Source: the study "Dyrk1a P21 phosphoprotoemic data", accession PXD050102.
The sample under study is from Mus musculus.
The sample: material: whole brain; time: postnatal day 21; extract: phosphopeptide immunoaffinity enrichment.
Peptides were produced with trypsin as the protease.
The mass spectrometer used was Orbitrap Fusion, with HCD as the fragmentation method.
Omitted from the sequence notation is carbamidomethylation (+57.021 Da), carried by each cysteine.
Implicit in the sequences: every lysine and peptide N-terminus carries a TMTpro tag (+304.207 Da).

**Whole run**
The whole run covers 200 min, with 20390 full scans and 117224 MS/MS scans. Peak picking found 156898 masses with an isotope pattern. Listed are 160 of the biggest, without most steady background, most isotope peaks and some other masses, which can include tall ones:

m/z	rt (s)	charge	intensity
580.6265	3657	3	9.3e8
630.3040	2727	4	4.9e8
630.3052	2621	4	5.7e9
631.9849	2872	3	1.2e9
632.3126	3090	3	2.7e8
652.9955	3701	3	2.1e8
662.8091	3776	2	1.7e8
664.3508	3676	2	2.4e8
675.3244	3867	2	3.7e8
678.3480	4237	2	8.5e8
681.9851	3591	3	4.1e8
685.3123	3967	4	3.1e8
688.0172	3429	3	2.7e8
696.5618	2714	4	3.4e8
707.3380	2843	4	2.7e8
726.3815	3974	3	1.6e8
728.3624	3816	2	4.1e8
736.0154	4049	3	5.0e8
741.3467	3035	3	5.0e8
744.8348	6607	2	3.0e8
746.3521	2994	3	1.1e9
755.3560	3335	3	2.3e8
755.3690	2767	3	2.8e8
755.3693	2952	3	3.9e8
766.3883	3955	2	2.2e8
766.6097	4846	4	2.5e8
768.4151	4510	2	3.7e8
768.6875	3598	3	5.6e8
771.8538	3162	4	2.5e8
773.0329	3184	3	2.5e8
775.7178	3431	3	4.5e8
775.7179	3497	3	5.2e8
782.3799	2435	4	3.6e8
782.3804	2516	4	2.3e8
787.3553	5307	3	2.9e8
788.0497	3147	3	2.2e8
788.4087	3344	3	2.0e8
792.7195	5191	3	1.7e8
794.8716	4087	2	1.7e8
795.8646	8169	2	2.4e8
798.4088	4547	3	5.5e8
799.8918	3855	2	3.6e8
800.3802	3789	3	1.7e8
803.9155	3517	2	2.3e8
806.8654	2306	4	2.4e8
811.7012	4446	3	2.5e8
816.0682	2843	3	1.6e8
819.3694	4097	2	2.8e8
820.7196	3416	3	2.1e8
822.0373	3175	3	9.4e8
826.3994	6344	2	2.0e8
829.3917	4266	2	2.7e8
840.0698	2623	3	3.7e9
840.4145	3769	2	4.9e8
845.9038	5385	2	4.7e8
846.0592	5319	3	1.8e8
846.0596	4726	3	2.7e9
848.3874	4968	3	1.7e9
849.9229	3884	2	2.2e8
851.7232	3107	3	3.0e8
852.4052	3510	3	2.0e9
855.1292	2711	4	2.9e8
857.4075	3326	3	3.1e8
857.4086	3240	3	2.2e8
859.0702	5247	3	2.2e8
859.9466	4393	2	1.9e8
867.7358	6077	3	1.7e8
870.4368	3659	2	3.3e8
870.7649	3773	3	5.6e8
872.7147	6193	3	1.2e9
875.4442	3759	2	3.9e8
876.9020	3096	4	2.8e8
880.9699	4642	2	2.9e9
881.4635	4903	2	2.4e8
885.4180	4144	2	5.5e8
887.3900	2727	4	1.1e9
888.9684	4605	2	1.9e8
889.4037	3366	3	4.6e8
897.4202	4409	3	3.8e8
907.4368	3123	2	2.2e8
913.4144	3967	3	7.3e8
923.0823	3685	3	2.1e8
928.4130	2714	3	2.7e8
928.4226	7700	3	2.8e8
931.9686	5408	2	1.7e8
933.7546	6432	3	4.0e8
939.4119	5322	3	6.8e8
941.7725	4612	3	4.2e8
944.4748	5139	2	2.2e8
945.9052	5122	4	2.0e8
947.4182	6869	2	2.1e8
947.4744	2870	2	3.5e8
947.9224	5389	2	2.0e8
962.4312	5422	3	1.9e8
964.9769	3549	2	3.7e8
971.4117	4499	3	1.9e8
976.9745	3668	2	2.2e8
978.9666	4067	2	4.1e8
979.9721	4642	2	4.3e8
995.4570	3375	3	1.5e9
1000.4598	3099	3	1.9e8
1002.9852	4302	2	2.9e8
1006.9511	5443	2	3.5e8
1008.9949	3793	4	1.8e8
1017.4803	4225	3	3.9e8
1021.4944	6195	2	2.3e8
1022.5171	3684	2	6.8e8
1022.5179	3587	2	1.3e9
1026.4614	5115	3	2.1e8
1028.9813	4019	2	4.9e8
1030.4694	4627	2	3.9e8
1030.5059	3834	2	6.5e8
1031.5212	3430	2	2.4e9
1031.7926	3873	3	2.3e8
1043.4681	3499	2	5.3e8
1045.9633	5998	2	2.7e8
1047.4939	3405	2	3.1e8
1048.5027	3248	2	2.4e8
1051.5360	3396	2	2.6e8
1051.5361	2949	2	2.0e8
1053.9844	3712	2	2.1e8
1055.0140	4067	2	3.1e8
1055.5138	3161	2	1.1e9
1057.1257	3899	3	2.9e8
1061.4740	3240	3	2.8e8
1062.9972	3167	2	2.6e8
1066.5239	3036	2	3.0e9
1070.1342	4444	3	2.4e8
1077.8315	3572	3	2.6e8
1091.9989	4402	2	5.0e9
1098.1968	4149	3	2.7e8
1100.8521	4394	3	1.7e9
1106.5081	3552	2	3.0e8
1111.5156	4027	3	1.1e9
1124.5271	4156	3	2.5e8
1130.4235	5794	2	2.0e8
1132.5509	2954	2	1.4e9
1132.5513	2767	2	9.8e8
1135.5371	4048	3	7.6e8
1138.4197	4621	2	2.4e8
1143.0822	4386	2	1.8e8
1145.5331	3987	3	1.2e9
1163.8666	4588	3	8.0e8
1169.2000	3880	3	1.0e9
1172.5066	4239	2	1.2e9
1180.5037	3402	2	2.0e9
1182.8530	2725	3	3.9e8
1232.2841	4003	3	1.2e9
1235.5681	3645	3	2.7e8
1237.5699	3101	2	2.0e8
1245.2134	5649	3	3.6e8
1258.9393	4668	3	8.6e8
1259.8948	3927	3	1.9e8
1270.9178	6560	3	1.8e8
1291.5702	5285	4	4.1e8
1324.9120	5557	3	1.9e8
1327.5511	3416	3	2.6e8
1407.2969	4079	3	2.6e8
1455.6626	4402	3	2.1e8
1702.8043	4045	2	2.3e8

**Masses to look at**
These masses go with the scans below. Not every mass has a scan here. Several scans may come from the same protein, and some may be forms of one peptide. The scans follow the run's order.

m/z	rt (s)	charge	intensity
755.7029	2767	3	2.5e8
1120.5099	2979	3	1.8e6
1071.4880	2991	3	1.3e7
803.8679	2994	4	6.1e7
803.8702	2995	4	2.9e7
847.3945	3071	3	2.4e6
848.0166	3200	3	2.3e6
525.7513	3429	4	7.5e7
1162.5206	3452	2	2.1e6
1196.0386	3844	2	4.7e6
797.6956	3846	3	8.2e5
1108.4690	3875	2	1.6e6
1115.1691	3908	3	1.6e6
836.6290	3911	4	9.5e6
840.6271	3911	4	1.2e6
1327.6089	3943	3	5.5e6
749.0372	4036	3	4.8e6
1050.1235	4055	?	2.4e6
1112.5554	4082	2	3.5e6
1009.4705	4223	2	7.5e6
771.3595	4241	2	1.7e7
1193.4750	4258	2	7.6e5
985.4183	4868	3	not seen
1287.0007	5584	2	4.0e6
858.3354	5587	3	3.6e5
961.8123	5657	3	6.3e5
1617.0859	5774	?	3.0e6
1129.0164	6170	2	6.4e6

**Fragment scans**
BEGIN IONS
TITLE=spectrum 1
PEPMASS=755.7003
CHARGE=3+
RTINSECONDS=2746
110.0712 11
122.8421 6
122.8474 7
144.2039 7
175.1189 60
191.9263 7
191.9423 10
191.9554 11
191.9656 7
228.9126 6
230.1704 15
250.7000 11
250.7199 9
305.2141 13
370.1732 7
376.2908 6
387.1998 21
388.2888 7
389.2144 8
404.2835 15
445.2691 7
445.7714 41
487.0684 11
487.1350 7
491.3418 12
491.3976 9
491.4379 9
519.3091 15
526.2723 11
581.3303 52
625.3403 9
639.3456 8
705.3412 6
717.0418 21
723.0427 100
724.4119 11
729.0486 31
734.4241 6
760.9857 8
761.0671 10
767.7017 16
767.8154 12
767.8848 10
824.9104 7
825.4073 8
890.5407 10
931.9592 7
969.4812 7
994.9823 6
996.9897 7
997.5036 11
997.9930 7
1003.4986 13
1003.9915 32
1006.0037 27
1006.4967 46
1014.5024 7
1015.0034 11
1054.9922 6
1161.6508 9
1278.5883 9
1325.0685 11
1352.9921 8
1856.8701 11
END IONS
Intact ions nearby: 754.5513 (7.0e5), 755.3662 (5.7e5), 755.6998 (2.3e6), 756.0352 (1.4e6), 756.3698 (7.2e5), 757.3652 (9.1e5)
Rank 1: VDS(ph)SSEDGVDAKPDR
ID confidence: less likely
Other possibilities: VDSS(ph)SEDGVDAKPDR, less likely; VDSSS(ph)EDGVDAKPDR, less likely
Same sequence; the site is what is uncertain.
Source protein: Caspase-7 (Casp7, P97864)
Annotation for the leading candidate: y1 = 175.1189, cleaved tag = 305.2141, y3-NH3 = 370.1732, a1 = 376.2908, y3 = 387.1998, b1 = 404.2835, y5^2+ = 445.7714, b2 = 519.3091, y8^2+ = 581.3303, prec-H3PO4^3+ = 723.0427, y13-H3PO4^2+ = 824.9104, y13-H3PO4^2+ iso1 = 825.4073, y5 = 890.5407, b14-H3PO4^2+ = 996.9897, y8 = 1161.6508

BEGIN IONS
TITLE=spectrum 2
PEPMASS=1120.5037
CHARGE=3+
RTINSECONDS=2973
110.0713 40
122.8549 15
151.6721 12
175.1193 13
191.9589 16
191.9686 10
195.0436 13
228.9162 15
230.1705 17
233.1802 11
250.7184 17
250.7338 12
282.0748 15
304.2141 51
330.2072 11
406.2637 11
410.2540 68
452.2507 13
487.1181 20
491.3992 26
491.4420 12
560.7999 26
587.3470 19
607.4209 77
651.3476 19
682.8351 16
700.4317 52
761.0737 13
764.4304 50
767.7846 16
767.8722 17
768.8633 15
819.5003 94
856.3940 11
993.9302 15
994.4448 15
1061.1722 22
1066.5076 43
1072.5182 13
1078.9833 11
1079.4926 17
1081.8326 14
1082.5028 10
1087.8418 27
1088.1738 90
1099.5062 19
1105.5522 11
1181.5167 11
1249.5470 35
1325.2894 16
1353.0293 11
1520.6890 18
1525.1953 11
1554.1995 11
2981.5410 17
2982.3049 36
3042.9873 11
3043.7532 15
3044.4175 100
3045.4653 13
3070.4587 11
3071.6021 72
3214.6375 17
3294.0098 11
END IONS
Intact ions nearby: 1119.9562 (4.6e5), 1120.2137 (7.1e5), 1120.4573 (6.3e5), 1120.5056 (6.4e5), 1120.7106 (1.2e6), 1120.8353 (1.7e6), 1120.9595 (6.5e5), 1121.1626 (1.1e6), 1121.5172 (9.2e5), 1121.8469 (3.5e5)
Rank 1: M(ox)QAIPEDAVHEDS(ph)GDEDGEDPDKR
ID confidence: highly likely
Source protein: Histone deacetylase 2 (Hdac2, P70288)
Annotation: imm(H) = 110.0713, y1 = 175.1193, y2^2+ = 304.2141, y4^2+ = 410.2540, b1 = 452.2507, y7^2+ = 560.7999, b3-CH4SO = 587.3470, y2 = 607.4209, b3 = 651.3476, y9^2+ = 682.8351, b4-CH4SO = 700.4317, b4 = 764.4304, y11^2+ = 768.8633, y4 = 819.5003, y15-H3PO4^2+ = 993.9302, y17-H3PO4^2+ = 1078.9833, y17-H3PO4^2+ iso1 = 1079.4926, prec-H3PO4^3+ = 1087.8418, prec-H3PO4^3+ iso1 = 1088.1738, b7 = 1105.5522, y20-H3PO4^2+ = 1249.5470

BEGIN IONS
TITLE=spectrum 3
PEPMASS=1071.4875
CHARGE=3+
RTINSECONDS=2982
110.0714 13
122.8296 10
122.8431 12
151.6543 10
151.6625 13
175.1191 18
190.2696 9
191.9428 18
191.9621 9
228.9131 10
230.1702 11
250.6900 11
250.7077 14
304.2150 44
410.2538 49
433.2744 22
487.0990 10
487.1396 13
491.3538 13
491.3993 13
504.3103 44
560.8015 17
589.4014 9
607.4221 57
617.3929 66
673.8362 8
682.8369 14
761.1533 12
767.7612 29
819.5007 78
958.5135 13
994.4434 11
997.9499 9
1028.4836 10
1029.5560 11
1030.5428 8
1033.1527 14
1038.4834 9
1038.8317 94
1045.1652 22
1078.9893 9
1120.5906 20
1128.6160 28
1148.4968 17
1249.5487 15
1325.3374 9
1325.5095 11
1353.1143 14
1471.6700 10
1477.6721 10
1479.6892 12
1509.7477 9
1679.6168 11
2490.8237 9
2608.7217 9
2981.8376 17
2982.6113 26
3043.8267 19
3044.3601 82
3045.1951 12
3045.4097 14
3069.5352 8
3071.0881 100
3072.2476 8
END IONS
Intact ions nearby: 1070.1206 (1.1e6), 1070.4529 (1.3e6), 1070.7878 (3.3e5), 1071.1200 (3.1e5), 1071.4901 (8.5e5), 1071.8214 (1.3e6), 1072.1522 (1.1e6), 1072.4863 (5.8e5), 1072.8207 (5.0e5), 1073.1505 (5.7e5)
Relative to scan 2, this peptide measures about 147.05 Da lighter. The peaks in common include that scan's y1, y2, y2^2+, y4, y4^2+, y7^2+ and y9^2+. Moved by the same mass: scan 2's b3 to 504.3103 (b2 here), b4 to 617.3929 (b3 here), b7 to 958.5135 (b6 here).
Rank 1: QAIPEDAVHEDS(ph)GDEDGEDPDKR
ID confidence: almost certain
Source protein: Histone deacetylase 2 (Hdac2, P70288)
Annotation: imm(H) = 110.0714, y1 = 175.1191, y2^2+ = 304.2150, y4^2+ = 410.2538, b1 = 433.2744, b2 = 504.3103, y7^2+ = 560.8015, a3 = 589.4014, y2 = 607.4221, b3 = 617.3929, y9-H2O^2+ = 673.8362, y9^2+ = 682.8369, y4 = 819.5007, b6 = 958.5135, b16-H3PO4^2+ = 997.9499, b7 = 1029.5560, prec-H3PO4^3+ = 1038.8317, y17-H3PO4^2+ = 1078.9893, y7 = 1120.5906, b8 = 1128.6160, b19-H3PO4^2+ = 1148.4968, y20-H3PO4^2+ = 1249.5487, y10 = 1479.6892, b11 = 1509.7477

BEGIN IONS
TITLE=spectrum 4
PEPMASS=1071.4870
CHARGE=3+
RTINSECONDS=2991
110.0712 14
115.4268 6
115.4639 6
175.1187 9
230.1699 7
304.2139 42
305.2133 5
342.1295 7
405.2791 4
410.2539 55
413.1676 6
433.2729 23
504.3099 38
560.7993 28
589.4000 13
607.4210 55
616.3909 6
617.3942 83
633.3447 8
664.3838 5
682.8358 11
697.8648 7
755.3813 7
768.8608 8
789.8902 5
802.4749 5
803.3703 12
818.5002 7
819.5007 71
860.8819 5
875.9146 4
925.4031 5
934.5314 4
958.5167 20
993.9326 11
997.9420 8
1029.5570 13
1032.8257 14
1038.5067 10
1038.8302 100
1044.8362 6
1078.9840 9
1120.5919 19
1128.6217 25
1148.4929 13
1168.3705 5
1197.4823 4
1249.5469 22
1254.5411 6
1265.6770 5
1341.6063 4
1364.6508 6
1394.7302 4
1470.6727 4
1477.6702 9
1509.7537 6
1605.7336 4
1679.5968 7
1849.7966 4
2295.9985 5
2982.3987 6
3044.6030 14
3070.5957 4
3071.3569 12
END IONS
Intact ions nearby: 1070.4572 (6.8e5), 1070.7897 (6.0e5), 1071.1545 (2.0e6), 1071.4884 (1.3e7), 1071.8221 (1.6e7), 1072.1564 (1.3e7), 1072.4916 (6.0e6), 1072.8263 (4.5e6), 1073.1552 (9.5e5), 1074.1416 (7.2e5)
Same precursor as scan 3 and at about the same time. Shared peaks include scan 3's y1, y2, y2^2+, y4, y4^2+, y7, y7^2+ and y9^2+.
Rank 1: QAIPEDAVHEDS(ph)GDEDGEDPDKR
ID confidence: almost certain
Source protein: Histone deacetylase 2 (Hdac2, P70288)
Annotation: imm(H) = 110.0712, y1 = 175.1187, y2^2+ = 304.2139, cleaved tag = 305.2133, internal PED = 342.1295, a1 = 405.2791, y4^2+ = 410.2539, internal PEDA = 413.1676, b1 = 433.2729, b2 = 504.3099, y7^2+ = 560.7993, a3 = 589.4000, y2 = 607.4210, b3 = 617.3942, b9^2+ = 633.3447, y9^2+ = 682.8358, b10^2+ = 697.8648, b11^2+ = 755.3813, y11^2+ = 768.8608, b12-H3PO4^2+ = 789.8902, y4-NH3 = 802.4749, y12-H3PO4^2+ = 803.3703, y4 = 819.5007, y13-H3PO4^2+ = 860.8819, b14-H3PO4^2+ = 875.9146, y14-H3PO4^2+ = 925.4031, y5 = 934.5314, b6 = 958.5167, y15-H3PO4^2+ = 993.9326, b16-H3PO4^2+ = 997.9420, b7 = 1029.5570, prec-H3PO4^3+ = 1038.8302, y17-H3PO4^2+ = 1078.9840, y7 = 1120.5919, b8 = 1128.6217, b19-H3PO4^2+ = 1148.4929, b19^2+ = 1197.4823, y20-H3PO4^2+ = 1249.5469, b21-H3PO4^2+ = 1254.5411, b9 = 1265.6770, y22-H3PO4^2+ = 1341.6063, y9 = 1364.6508, b10 = 1394.7302, b22-H3PO4^2+ = 1470.6727, b11 = 1509.7537, y12-H3PO4 = 1605.7336, y14-H3PO4 = 1849.7966, b19-H3PO4 = 2295.9985

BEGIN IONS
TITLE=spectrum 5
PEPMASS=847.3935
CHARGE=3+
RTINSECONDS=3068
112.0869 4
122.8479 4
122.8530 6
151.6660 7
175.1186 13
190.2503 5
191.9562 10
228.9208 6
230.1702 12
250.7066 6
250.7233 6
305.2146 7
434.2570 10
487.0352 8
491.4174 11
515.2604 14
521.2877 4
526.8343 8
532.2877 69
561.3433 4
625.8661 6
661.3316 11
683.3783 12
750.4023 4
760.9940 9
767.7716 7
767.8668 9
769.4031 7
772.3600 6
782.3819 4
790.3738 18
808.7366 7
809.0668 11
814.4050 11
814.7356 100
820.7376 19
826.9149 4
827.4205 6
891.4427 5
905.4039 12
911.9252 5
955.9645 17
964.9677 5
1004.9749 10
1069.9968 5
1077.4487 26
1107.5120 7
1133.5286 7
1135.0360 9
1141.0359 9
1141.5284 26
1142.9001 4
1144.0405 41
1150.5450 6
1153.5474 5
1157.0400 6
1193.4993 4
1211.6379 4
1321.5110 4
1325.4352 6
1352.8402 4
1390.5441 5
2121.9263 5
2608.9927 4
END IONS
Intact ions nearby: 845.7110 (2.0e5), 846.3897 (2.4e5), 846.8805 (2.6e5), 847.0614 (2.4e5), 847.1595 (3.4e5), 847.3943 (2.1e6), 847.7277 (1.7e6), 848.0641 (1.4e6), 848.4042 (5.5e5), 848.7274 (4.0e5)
Rank 1: ESVKS(ph)EDGDDEEPPYR
ID confidence: almost certain
Source protein: SAM and SH3 domain-containing protein 1 (Sash1, P59808)
Annotation: imm(R-NH3) = 112.0869, y1 = 175.1186, cleaved tag = 305.2146, b1 = 434.2570, y4-NH3 = 515.2604, b2 = 521.2877, b4^2+ = 526.8343, y4 = 532.2877, b5-H3PO4^2+ = 561.3433, b6-H3PO4^2+ = 625.8661, y5 = 661.3316, b7-H3PO4^2+ = 683.3783, b9-H3PO4^2+ = 769.4031, y6-H2O = 772.3600, y6 = 790.3738, prec-H3PO4^3+ = 814.7356, b10-H3PO4^2+ = 826.9149, b10-H3PO4^2+ iso1 = 827.4205, b11-H3PO4^2+ = 891.4427, y7 = 905.4039, y13-H3PO4^2+ = 911.9252, b12-H3PO4^2+ = 955.9645, y15-H3PO4^2+ = 1004.9749, y9 = 1077.4487, y11 = 1321.5110, y12-H3PO4 = 1390.5441

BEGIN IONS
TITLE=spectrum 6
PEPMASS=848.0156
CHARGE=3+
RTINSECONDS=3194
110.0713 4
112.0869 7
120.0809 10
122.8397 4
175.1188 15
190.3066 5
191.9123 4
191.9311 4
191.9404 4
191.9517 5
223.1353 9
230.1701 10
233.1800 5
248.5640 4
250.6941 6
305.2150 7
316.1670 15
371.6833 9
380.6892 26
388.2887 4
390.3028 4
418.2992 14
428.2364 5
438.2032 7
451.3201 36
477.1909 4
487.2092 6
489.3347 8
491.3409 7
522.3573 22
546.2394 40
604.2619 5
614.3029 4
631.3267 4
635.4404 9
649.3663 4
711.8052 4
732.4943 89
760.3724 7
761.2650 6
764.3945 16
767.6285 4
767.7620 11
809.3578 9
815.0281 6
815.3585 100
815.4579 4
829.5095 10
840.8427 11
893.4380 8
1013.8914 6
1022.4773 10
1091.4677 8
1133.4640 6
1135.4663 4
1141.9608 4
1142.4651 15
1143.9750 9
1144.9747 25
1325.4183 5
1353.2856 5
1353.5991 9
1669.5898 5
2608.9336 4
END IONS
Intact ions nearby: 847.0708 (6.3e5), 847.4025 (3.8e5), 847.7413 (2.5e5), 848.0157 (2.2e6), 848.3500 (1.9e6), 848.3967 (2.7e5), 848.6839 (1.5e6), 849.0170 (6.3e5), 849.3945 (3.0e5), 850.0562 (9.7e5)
Rank 1: IACDEEFS(ph)DSEDEGEGGRR
ID confidence: almost certain
Source protein: Histone deacetylase 2 (Hdac2, P70288)
Annotation: imm(R-NH3) = 112.0869, imm(F) = 120.0809, y1 = 175.1188, y4^2+ = 223.1353, cleaved tag = 305.2150, y6^2+ = 316.1670, y7-H2O^2+ = 371.6833, y7^2+ = 380.6892, a1 = 390.3028, b1 = 418.2992, y4-NH3 = 428.2364, y8^2+ = 438.2032, b2 = 489.3347, y10^2+ = 546.2394, y6-NH3 = 614.3029, y6 = 631.3267, b3 = 649.3663, y7 = 760.3724, b4 = 764.3945, prec-H3PO4^3+ = 815.3585, y15-H3PO4^2+ = 840.8427, b5 = 893.4380, y18-H3PO4^2+ = 1013.8914, b6 = 1022.4773, y10 = 1091.4677, b9-H3PO4 = 1353.5991

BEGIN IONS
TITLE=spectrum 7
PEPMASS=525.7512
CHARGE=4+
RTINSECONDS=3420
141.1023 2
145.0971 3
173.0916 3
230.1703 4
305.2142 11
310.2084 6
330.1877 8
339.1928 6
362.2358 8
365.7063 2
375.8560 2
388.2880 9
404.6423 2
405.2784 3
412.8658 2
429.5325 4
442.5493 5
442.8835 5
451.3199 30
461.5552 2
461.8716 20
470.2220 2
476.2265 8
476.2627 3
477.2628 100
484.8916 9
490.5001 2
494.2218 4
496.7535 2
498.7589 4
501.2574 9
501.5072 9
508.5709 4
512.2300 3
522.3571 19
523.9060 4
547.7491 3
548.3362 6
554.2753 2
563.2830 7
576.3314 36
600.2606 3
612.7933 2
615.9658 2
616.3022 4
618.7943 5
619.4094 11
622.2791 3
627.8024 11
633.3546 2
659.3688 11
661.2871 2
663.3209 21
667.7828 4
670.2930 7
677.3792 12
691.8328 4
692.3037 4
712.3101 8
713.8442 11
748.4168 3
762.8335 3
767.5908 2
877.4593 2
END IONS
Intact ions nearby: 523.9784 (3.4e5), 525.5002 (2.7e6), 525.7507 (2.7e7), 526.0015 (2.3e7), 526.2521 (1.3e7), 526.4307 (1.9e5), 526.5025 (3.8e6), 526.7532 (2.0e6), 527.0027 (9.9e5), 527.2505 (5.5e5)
Rank 1: no confident match

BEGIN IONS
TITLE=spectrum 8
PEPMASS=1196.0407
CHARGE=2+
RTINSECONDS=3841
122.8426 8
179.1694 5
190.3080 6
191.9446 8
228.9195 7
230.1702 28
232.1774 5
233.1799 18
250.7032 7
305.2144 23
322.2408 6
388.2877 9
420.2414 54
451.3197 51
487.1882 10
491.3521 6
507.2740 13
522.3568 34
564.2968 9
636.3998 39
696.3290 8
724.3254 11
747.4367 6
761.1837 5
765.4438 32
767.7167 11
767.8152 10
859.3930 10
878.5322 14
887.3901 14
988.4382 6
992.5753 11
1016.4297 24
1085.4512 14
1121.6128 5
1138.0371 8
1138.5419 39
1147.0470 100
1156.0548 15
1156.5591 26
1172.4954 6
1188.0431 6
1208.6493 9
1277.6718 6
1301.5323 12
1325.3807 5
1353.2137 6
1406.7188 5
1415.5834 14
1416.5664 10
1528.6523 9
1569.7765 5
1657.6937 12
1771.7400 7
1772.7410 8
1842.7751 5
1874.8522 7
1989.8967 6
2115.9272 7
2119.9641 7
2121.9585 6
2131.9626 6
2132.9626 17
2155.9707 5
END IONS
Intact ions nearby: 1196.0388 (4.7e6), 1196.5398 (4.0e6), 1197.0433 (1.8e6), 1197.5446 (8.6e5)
Rank 1: DSGCYES(ph)SENLENAK
ID confidence: highly likely
Other possibilities: DSGCYESS(ph)ENLENAK, less likely
Same sequence; the site is what is uncertain.
Source protein: SAM and SH3 domain-containing protein 1 (Sash1, P59808)
Annotation for the leading candidate: cleaved tag = 305.2144, b1 = 420.2414, y1 = 451.3197, b2 = 507.2740, y2 = 522.3568, b3 = 564.2968, y3 = 636.3998, a4 = 696.3290, b4 = 724.3254, y4-H2O = 747.4367, y4 = 765.4438, a5 = 859.3930, y5 = 878.5322, b5 = 887.3901, a6 = 988.4382, y6 = 992.5753, b6 = 1016.4297, b7-H3PO4 = 1085.4512, y7 = 1121.6128, prec-H3PO4^2+ = 1147.0470, b8-H3PO4 = 1172.4954, y8 = 1208.6493, y9-H3PO4 = 1277.6718, b9-H3PO4 = 1301.5323, y10-H3PO4 = 1406.7188, b10-H3PO4 = 1415.5834, b11-H3PO4 = 1528.6523, y11-H3PO4 = 1569.7765, b12-H3PO4 = 1657.6937, b13-H3PO4 = 1771.7400, b13-H3PO4 iso1 = 1772.7410, b14-H3PO4 = 1842.7751

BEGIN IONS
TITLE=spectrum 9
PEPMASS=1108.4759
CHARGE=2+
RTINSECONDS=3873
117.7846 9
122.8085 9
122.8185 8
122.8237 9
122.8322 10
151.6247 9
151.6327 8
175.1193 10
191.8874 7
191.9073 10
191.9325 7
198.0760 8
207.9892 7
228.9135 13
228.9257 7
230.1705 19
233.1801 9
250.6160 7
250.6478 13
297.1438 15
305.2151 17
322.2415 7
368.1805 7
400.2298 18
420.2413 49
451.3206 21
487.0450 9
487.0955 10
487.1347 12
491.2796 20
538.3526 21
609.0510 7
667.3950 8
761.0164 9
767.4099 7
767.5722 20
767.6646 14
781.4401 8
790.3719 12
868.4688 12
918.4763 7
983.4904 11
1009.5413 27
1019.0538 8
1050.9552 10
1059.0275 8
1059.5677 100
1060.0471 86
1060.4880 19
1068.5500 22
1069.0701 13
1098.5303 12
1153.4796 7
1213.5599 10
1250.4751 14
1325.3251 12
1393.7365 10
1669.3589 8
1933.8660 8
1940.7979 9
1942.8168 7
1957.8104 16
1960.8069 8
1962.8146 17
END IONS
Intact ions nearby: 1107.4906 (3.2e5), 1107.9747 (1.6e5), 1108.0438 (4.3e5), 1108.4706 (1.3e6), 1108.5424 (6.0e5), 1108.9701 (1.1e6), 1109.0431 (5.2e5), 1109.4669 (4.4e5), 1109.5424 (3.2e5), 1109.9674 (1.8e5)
Rank 1: DWS(ph)DDDDDSNESK
ID confidence: almost certain
Source protein: Armadillo repeat-containing X-linked protein 3 (Armcx3, Q8BHS6)
Annotation: cleaved tag = 305.2151, b1 = 420.2413, y1 = 451.3206, y2 = 538.3526, y3 = 667.3950, y4 = 781.4401, b4-H3PO4 = 790.3719, y5 = 868.4688, y6 = 983.4904, y7 = 1098.5303, y8 = 1213.5599, b8-H3PO4 = 1250.4751

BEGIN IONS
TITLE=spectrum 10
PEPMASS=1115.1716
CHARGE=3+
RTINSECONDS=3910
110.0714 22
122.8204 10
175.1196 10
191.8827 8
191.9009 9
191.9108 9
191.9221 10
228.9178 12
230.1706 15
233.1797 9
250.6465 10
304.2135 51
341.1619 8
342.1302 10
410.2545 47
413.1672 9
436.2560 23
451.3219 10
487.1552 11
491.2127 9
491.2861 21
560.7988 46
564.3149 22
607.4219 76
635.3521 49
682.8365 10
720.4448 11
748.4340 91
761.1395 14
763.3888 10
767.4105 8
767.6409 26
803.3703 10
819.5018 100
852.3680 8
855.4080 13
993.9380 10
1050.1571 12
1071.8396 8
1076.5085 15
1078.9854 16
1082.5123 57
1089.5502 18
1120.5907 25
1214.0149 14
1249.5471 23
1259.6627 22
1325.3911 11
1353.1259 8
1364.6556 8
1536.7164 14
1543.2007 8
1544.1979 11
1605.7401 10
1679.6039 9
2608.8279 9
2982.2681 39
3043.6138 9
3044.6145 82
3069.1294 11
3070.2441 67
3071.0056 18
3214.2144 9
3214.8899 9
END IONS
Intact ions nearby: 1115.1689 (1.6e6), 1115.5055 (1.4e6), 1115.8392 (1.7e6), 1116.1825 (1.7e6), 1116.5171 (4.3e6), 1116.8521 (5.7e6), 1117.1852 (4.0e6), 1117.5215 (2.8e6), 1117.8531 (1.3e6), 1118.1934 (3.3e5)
Compared with scan 2, this peptide measures about 16.00 Da lighter. Shared peaks include scan 2's y1, y2, y2^2+, y4, y4^2+, y7^2+ and y9^2+. Shifted by that mass: scan 2's b1 to 436.2560, b3 to 635.3521, b4 to 748.4340, b7 to 1089.5502.
Rank 1: MQAIPEDAVHEDS(ph)GDEDGEDPDKR
ID confidence: almost certain
Source protein: Histone deacetylase 2 (Hdac2, P70288)
Annotation: imm(H) = 110.0714, y1 = 175.1196, y2^2+ = 304.2135, internal PED = 342.1302, y4^2+ = 410.2545, internal PEDA = 413.1672, b1 = 436.2560, y7^2+ = 560.7988, b2 = 564.3149, y2 = 607.4219, b3 = 635.3521, y9^2+ = 682.8365, a4 = 720.4448, b4 = 748.4340, b11^2+ = 763.3888, y12-H3PO4^2+ = 803.3703, y4 = 819.5018, y12^2+ = 852.3680, b13-H3PO4^2+ = 855.4080, y15-H3PO4^2+ = 993.9380, y17-H3PO4^2+ = 1078.9854, prec-H3PO4^3+ = 1082.5123, b7 = 1089.5502, y7 = 1120.5907, b20-H3PO4^2+ = 1214.0149, y20-H3PO4^2+ = 1249.5471, b9 = 1259.6627, y9 = 1364.6556, y11 = 1536.7164, y12-H3PO4 = 1605.7401

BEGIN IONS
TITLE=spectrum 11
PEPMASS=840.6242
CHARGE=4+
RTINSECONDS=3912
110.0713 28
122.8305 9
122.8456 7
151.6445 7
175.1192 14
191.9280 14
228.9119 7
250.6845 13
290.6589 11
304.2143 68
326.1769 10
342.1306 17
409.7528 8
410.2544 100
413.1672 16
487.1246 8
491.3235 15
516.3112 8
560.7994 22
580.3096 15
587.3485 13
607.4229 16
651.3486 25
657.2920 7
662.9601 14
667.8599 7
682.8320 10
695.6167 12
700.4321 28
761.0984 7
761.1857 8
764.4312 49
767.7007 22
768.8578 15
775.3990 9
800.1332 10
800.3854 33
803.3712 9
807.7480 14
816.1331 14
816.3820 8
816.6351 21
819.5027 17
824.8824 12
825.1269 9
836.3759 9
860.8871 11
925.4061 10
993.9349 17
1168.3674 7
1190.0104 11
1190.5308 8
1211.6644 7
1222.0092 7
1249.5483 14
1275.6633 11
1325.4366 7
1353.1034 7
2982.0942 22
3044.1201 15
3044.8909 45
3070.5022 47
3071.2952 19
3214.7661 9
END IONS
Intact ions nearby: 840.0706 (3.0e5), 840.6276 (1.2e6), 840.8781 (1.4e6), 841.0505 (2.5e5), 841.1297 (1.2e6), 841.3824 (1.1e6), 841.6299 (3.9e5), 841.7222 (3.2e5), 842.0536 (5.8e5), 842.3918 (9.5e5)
The same neutral mass as scan 2, at another charge, but 16 min later. The peaks in common include that scan's y1, y2, y2^2+, y4, y4^2+, y7^2+, y9^2+ and y11^2+.
Rank 1: M(ox)QAIPEDAVHEDS(ph)GDEDGEDPDKR
ID confidence: almost certain
Source protein: Histone deacetylase 2 (Hdac2, P70288)
Annotation: imm(H) = 110.0713, y1 = 175.1192, y2^2+ = 304.2143, internal PED = 342.1306, y4^2+ = 410.2544, internal PEDA = 413.1672, b2-CH4SO = 516.3112, y7^2+ = 560.7994, b2 = 580.3096, b3-CH4SO = 587.3485, y2 = 607.4229, b3 = 651.3486, y9^2+ = 682.8320, y15^3+ = 695.6167, b4-CH4SO = 700.4321, b4 = 764.4312, y11^2+ = 768.8578, y12-H3PO4^2+ = 803.3712, prec-H3PO4^4+ = 816.1331, prec-H3PO4^4+ iso1 = 816.3820, prec-H3PO4^4+ iso2 = 816.6351, y4 = 819.5027, prec-NH3^4+ = 836.3759, y13-H3PO4^2+ = 860.8871, y14-H3PO4^2+ = 925.4061, y15-H3PO4^2+ = 993.9349, b9-CH4SO = 1211.6644, b20-H3PO4^2+ = 1222.0092, y20-H3PO4^2+ = 1249.5483, b9 = 1275.6633

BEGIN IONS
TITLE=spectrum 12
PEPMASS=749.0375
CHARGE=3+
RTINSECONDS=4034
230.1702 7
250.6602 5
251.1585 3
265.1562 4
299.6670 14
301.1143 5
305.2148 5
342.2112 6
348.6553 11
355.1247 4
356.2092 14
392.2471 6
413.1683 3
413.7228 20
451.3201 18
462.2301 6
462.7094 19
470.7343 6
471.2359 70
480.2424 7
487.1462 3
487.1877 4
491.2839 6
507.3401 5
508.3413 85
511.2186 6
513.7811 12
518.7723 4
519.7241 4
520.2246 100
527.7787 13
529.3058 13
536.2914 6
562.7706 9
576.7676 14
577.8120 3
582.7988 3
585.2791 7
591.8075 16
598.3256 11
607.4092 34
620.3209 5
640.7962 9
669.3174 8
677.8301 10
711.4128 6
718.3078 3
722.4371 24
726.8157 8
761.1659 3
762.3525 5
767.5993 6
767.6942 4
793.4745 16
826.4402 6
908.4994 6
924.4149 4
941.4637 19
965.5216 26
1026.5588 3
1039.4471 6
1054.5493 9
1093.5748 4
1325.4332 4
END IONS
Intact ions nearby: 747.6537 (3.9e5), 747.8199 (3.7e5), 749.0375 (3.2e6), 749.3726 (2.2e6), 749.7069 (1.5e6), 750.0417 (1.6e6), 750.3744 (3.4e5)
Rank 1: SHS(ph)LDDLQGDADVGK
ID confidence: almost certain
Source protein: SAM and SH3 domain-containing protein 1 (Sash1, P59808)
Annotation: b2^2+ = 265.1562, b3-H3PO4^2+ = 299.6670, internal QGD = 301.1143, cleaved tag = 305.2148, b3^2+ = 348.6553, b4-H3PO4^2+ = 356.2092, b1 = 392.2471, b5-H3PO4^2+ = 413.7228, y1 = 451.3201, b5^2+ = 462.7094, b6-H3PO4^2+ = 471.2359, y2 = 508.3413, b6-H2O^2+ = 511.2186, b6^2+ = 520.2246, b7-H3PO4^2+ = 527.7787, b2 = 529.3058, b7^2+ = 576.7676, b8-H3PO4^2+ = 591.8075, b3-H3PO4 = 598.3256, y3 = 607.4092, b9-H3PO4^2+ = 620.3209, b8^2+ = 640.7962, b10-H3PO4^2+ = 677.8301, b4-H3PO4 = 711.4128, b10-NH3^2+ = 718.3078, y4 = 722.4371, b10^2+ = 726.8157, y5 = 793.4745, b5-H3PO4 = 826.4402, y6 = 908.4994, b5 = 924.4149, b6-H3PO4 = 941.4637, y7 = 965.5216, b6 = 1039.4471, b7-H3PO4 = 1054.5493, y8 = 1093.5748

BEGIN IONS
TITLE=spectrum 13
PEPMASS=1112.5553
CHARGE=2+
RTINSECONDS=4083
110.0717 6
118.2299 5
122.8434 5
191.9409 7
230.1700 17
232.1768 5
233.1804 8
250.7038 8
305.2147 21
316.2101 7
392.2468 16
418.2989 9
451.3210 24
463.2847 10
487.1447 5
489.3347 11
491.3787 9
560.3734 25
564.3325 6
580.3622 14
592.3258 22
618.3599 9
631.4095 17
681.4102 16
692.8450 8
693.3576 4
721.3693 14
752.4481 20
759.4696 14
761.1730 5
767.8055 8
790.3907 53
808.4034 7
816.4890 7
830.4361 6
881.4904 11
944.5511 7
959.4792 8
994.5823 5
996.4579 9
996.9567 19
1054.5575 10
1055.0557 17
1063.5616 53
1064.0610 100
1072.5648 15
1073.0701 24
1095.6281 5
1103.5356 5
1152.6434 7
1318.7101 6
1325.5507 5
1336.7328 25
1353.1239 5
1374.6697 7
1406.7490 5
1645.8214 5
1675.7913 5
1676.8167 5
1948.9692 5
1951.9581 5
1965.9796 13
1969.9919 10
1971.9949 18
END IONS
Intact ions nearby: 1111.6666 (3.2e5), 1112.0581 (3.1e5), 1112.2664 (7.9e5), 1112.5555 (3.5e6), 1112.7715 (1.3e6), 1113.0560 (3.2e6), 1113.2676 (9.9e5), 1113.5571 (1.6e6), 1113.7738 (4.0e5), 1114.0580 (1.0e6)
Rank 1: SAEES(ph)PSGTLEATEK
ID confidence: highly likely
Other possibilities: SAEESPS(ph)GTLEATEK, less likely
Same sequence; the site is what is uncertain.
Source protein: Zinc finger protein 638 (Znf638, Q61464)
Annotation for the leading candidate: cleaved tag = 305.2147, b1 = 392.2468, y1 = 451.3210, b2 = 463.2847, a3 = 564.3325, y2 = 580.3622, b3 = 592.3258, y3 = 681.4102, b4 = 721.3693, y4 = 752.4481, b5-H3PO4 = 790.3907, y5 = 881.4904, y6 = 994.5823, prec-H3PO4^2+ = 1063.5616, prec-H3PO4^2+ iso1 = 1064.0610, y7 = 1095.6281, prec-H2O^2+ = 1103.5356, y8 = 1152.6434, y10-H2O = 1318.7101, y10 = 1336.7328, b11-H3PO4 = 1374.6697, b14-H3PO4 = 1675.7913

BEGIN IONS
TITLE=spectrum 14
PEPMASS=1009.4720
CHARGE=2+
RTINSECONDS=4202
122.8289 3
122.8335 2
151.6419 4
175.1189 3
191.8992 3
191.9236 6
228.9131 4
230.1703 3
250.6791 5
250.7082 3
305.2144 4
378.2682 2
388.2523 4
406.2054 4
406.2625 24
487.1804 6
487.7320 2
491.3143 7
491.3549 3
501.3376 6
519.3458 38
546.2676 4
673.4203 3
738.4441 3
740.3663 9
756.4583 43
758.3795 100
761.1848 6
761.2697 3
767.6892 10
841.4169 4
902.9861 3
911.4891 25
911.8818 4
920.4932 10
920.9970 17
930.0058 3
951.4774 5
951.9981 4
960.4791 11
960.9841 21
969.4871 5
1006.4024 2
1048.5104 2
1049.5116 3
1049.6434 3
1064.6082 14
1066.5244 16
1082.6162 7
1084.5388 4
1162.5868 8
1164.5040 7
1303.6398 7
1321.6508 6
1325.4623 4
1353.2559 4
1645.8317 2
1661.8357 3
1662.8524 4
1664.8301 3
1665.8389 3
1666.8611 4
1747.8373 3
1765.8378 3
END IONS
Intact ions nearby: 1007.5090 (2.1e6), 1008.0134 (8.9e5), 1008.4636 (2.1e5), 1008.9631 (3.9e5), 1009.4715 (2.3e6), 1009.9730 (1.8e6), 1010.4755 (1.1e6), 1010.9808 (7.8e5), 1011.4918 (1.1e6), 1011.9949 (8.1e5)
Rank 1: TLPGT(ph)PGAT(ph)PPASGSSR
ID confidence: about even
Other possibilities: TLPGT(ph)PGATPPAS(ph)GSSR, less likely
Same sequence; the site is what is uncertain.
Source protein: Dystrophia myotonica WD repeat-containing protein (Dmwd, Q08274)
Annotation for the leading candidate: y1 = 175.1189, cleaved tag = 305.2144, a1 = 378.2682, y4 = 406.2054, b1 = 406.2625, a2 = 491.3549, b2-H2O = 501.3376, b2 = 519.3458, y6-H2O = 546.2676, b4 = 673.4203, y8-H2O = 740.3663, b5-H3PO4 = 756.4583, y8 = 758.3795, y9-H3PO4 = 841.4169, prec-H3PO4^2+ = 960.4791, prec-H3PO4^2+ iso1 = 960.9841, y12-H3PO4 = 1066.5244, b9-H3PO4 = 1162.5868, y12 = 1164.5040

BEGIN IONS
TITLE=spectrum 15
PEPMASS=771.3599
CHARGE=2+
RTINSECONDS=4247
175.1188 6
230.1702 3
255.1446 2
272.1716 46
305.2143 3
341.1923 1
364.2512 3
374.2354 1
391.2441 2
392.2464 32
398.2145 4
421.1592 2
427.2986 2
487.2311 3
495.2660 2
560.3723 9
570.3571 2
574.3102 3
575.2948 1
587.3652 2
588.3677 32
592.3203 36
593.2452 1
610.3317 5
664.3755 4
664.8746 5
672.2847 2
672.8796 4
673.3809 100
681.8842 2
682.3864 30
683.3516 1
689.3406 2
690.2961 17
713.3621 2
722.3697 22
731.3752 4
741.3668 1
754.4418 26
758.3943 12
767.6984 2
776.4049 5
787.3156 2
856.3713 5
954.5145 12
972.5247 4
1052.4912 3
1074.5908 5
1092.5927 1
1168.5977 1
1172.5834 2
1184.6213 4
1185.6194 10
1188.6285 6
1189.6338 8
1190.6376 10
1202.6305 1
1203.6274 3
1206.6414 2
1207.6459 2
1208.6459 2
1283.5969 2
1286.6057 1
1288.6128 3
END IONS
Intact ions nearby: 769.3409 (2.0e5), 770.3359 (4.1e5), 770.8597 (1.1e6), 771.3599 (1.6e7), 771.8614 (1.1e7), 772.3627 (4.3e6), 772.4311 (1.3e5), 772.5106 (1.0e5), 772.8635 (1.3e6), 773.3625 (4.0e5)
Rank 1: SPVPS(ph)PPGS(ph)PR
ID confidence: almost certain
Source protein: Heat shock 70 kDa protein 12B (Hspa12b, Q9CZJ2)
Annotation: y1 = 175.1188, y2-NH3 = 255.1446, y2 = 272.1716, cleaved tag = 305.2143, y3-H3PO4 = 341.1923, a1 = 364.2512, b1 = 392.2464, y4-H3PO4 = 398.2145, y3-H2O = 421.1592, y5-H3PO4 = 495.2660, a3 = 560.3723, b3-H2O = 570.3571, b3 = 588.3677, y6-H3PO4 = 592.3203, y5 = 593.2452, y6-H2O = 672.2847, y6 = 690.2961, prec-H3PO4^2+ = 722.3697, b5-H3PO4 = 754.4418, y8-H3PO4 = 856.3713, y10-H3PO4 = 1052.4912

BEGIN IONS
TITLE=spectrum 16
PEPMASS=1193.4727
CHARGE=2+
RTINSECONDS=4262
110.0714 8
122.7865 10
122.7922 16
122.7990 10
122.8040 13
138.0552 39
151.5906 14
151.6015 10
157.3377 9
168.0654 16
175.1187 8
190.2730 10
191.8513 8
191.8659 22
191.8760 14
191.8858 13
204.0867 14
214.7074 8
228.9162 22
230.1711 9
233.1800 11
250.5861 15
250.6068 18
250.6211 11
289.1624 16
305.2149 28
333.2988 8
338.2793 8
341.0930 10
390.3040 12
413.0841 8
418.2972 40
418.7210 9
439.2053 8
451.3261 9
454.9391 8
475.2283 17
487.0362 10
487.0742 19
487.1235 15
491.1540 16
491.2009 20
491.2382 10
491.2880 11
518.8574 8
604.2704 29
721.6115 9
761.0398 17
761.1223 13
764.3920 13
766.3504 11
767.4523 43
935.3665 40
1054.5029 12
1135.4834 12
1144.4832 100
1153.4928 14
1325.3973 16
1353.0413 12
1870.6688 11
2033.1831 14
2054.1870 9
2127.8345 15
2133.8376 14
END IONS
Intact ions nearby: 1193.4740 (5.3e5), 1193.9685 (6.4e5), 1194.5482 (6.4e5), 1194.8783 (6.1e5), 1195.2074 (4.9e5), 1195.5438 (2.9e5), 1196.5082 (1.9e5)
Compared with scan 6, this peptide measures about 156.09 Da lighter. Recurring here: that scan's b1, b4 and y1. Moved by the same mass: that scan's y6 to 475.2283 (y5 here), y7 to 604.2704 (y6 here), y10 to 935.3665 (y9 here).
Rank 1: IACDEEFS(ph)DSEDEGEGGR
ID confidence: highly likely
Source protein: Histone deacetylase 2 (Hdac2, P70288)
Annotation: y1 = 175.1187, y3 = 289.1624, cleaved tag = 305.2149, a1 = 390.3040, b1 = 418.2972, y5 = 475.2283, y6 = 604.2704, b4 = 764.3920, y9 = 935.3665, prec-H3PO4^2+ = 1144.4832, y17-H3PO4 = 1870.6688

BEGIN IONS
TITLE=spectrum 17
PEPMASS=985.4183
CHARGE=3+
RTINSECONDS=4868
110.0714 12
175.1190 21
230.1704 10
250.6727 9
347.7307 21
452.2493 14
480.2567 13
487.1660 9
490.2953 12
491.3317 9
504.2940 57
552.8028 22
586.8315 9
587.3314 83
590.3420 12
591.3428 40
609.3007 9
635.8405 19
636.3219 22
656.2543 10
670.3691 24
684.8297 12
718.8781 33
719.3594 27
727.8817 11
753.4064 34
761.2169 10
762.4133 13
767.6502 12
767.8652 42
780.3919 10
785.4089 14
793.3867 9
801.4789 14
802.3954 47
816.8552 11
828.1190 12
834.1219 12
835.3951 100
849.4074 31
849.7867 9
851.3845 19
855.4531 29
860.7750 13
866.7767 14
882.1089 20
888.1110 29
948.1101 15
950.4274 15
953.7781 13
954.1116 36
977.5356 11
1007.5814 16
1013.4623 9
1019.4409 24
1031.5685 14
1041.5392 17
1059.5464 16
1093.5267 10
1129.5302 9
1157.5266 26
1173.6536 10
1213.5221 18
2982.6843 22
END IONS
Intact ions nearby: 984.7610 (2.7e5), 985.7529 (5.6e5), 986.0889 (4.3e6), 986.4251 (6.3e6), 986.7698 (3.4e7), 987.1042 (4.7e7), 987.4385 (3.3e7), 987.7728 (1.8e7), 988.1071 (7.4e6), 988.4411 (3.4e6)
Rank 1: PTNY(ph)SERYSEEEQHEEEEER
ID confidence: less likely
Annotation: imm(H) = 110.0714, y1 = 175.1190

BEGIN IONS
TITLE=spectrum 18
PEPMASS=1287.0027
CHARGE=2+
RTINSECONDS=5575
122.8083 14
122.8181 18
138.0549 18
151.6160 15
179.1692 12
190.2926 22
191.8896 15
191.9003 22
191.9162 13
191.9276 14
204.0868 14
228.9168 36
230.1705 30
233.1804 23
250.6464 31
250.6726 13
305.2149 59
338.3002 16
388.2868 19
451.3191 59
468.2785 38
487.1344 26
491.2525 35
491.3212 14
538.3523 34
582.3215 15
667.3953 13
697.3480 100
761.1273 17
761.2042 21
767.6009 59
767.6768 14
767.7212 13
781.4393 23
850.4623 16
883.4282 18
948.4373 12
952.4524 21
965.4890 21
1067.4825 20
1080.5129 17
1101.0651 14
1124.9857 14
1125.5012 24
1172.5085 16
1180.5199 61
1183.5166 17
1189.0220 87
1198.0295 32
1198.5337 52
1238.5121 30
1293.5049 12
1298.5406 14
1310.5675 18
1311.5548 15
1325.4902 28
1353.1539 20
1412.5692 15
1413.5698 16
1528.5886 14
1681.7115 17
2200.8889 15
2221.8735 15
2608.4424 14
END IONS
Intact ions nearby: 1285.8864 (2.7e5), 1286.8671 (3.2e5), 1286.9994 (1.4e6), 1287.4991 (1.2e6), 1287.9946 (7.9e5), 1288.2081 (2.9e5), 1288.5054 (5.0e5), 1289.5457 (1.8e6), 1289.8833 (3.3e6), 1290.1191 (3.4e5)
Against scan 9, this peptide measures about 357.05 Da heavier. Recurring here: scan 9's y1, y2, y3 and y4.
Rank 1: YNDWS(ph)DDDDDS(ph)NESK
ID confidence: almost certain
Source protein: Armadillo repeat-containing X-linked protein 3 (Armcx3, Q8BHS6)
Annotation: cleaved tag = 305.2149, y1 = 451.3191, b1 = 468.2785, y2 = 538.3523, b2 = 582.3215, y3 = 667.3953, b3 = 697.3480, y4 = 781.4393, y5-H3PO4 = 850.4623, b4 = 883.4282, y5 = 948.4373, b5-H3PO4 = 952.4524, y6-H3PO4 = 965.4890, b6-H3PO4 = 1067.4825, y7-H3PO4 = 1080.5129, y9-H3PO4 = 1310.5675, b9-H3PO4 = 1412.5692, b9-H3PO4 iso1 = 1413.5698

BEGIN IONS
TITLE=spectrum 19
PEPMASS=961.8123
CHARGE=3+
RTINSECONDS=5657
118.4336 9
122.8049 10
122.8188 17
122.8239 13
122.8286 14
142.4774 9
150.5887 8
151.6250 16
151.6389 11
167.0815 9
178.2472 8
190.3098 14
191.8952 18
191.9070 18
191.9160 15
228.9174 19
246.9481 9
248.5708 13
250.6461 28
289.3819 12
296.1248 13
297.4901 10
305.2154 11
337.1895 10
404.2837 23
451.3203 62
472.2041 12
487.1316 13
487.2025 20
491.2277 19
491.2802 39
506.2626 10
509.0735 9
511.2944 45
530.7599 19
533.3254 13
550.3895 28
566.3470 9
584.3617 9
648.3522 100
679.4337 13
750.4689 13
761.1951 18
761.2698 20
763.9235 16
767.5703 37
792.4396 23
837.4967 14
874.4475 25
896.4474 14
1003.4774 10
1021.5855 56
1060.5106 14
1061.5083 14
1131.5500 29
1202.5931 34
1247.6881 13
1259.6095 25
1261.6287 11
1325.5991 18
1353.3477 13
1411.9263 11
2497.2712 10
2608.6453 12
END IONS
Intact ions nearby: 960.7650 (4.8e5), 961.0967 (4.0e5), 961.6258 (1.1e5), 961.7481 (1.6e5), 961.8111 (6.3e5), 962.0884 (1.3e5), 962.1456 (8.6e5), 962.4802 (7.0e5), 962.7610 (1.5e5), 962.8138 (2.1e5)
Rank 1: VEDPEEGAAGPLS(ph)PEPSSAEVK
ID confidence: almost certain
Source protein: Isoform 2 of Solute carrier family 12 member 6 (Slc12a6, Q924N4-2)
Annotation: cleaved tag = 305.2154, b1 = 404.2837, y1 = 451.3203, internal PSSAE = 472.2041, y7^2+ = 511.2944, b2 = 533.3254, y2 = 550.3895, b3 = 648.3522, y3 = 679.4337, y4 = 750.4689, y12-H3PO4^2+ = 763.9235, y13-H3PO4^2+ = 792.4396, y5 = 837.4967, b5 = 874.4475, y7 = 1021.5855, b7 = 1060.5106, y18-NH3^2+ = 1061.5083, b8 = 1131.5500, b9 = 1202.5931, y9 = 1247.6881, b10 = 1259.6095

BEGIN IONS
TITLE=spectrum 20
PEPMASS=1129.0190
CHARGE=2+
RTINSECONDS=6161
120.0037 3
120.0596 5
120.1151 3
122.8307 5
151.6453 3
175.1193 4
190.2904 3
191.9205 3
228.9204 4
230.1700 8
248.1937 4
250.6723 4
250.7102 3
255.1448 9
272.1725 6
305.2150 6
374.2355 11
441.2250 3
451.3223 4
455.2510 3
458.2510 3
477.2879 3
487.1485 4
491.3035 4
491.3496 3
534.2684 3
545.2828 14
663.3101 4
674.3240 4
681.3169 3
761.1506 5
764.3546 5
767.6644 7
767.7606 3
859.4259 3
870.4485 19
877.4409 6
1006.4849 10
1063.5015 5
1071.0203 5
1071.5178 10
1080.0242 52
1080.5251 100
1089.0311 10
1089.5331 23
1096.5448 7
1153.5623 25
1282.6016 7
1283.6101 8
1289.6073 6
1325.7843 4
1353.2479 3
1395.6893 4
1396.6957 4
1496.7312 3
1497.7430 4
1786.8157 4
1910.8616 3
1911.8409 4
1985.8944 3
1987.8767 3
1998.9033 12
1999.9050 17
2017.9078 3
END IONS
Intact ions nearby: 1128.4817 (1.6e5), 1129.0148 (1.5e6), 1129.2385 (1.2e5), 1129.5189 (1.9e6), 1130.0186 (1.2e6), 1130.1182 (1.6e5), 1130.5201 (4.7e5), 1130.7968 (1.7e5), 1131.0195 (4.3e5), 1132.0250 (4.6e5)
Rank 1: S(ph)CETLEGPEPVESWPR
ID confidence: highly likely
Source protein: SAM and SH3 domain-containing protein 1 (Sash1, P59808)
Annotation: y1 = 175.1193, y2-NH3 = 255.1448, y2 = 272.1725, cleaved tag = 305.2150, y3-NH3 = 441.2250, y3 = 458.2510, b2-H3PO4 = 534.2684, y4 = 545.2828, b3-H3PO4 = 663.3101, y5 = 674.3240, b4-H3PO4 = 764.3546, y7 = 870.4485, b5-H3PO4 = 877.4409, b6-H3PO4 = 1006.4849, b7-H3PO4 = 1063.5015, prec-H3PO4^2+ = 1080.0242, prec-H3PO4^2+ iso1 = 1080.5251, y9 = 1096.5448, y10 = 1153.5623, y11 = 1282.6016, y11 iso1 = 1283.6101, b9-H3PO4 = 1289.6073, y12 = 1395.6893, y12 iso1 = 1396.6957, y13 = 1496.7312, y13 iso1 = 1497.7430

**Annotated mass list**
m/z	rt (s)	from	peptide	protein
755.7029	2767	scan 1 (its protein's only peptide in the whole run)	VDS(ph)SSEDGVDAKPDR (site uncertain)	Casp7 (rests on one peptide)
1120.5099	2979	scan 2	M(ox)QAIPEDAVHEDS(ph)GDEDGEDPDKR	Hdac2
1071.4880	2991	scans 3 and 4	QAIPEDAVHEDS(ph)GDEDGEDPDKR	Hdac2
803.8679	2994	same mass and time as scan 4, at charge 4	QAIPEDAVHEDS(ph)GDEDGEDPDKR	Hdac2
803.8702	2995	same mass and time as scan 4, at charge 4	QAIPEDAVHEDS(ph)GDEDGEDPDKR	Hdac2
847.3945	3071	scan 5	ESVKS(ph)EDGDDEEPPYR	Sash1
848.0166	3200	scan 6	IACDEEFS(ph)DSEDEGEGGRR	Hdac2
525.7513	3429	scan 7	unknown	-
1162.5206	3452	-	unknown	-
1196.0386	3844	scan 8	DSGCYES(ph)SENLENAK (site uncertain)	Sash1
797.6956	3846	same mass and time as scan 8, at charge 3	DSGCYES(ph)SENLENAK (site uncertain)	Sash1
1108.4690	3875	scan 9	DWS(ph)DDDDDSNESK	Armcx3
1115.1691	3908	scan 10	MQAIPEDAVHEDS(ph)GDEDGEDPDKR	Hdac2
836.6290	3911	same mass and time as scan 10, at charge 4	MQAIPEDAVHEDS(ph)GDEDGEDPDKR	Hdac2
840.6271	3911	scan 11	M(ox)QAIPEDAVHEDS(ph)GDEDGEDPDKR	Hdac2
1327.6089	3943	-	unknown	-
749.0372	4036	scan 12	SHS(ph)LDDLQGDADVGK	Sash1
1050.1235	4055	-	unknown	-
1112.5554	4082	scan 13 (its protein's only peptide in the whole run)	SAEES(ph)PSGTLEATEK (site uncertain)	Znf638 (rests on one peptide)
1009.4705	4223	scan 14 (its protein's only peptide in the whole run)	TLPGT(ph)PGAT(ph)PPASGSSR (site uncertain)	Dmwd (rests on one peptide)
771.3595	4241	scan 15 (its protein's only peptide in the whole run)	SPVPS(ph)PPGS(ph)PR	Hspa12b (rests on one peptide)
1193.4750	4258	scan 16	IACDEEFS(ph)DSEDEGEGGR	Hdac2
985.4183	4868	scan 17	PTNY(ph)SERYSEEEQHEEEEER (only a guess)	-
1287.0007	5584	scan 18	YNDWS(ph)DDDDDS(ph)NESK	Armcx3
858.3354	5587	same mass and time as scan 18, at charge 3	YNDWS(ph)DDDDDS(ph)NESK	Armcx3
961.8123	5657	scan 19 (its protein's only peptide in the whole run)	VEDPEEGAAGPLS(ph)PEPSSAEVK	Slc12a6 (rests on one peptide)
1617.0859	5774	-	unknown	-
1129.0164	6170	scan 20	S(ph)CETLEGPEPVESWPR	Sash1

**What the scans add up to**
- Scans 2, 3, 4, 6, 10, 11 and 16: 4 peptides of Histone deacetylase 2 (Hdac2, P70288). These scans cover residues 382-405 and 415-433 of its 488 residues.
- Scans 5, 8, 12 and 20: 4 peptides of SAM and SH3 domain-containing protein 1 (Sash1, P59808). These scans cover residues 530-545, 717-731 and 813-843 of its 1230 residues.
- Scans 9 and 18: 2 peptides of Armadillo repeat-containing X-linked protein 3 (Armcx3, Q8BHS6). These scans cover residues 57-71 of its 379 residues.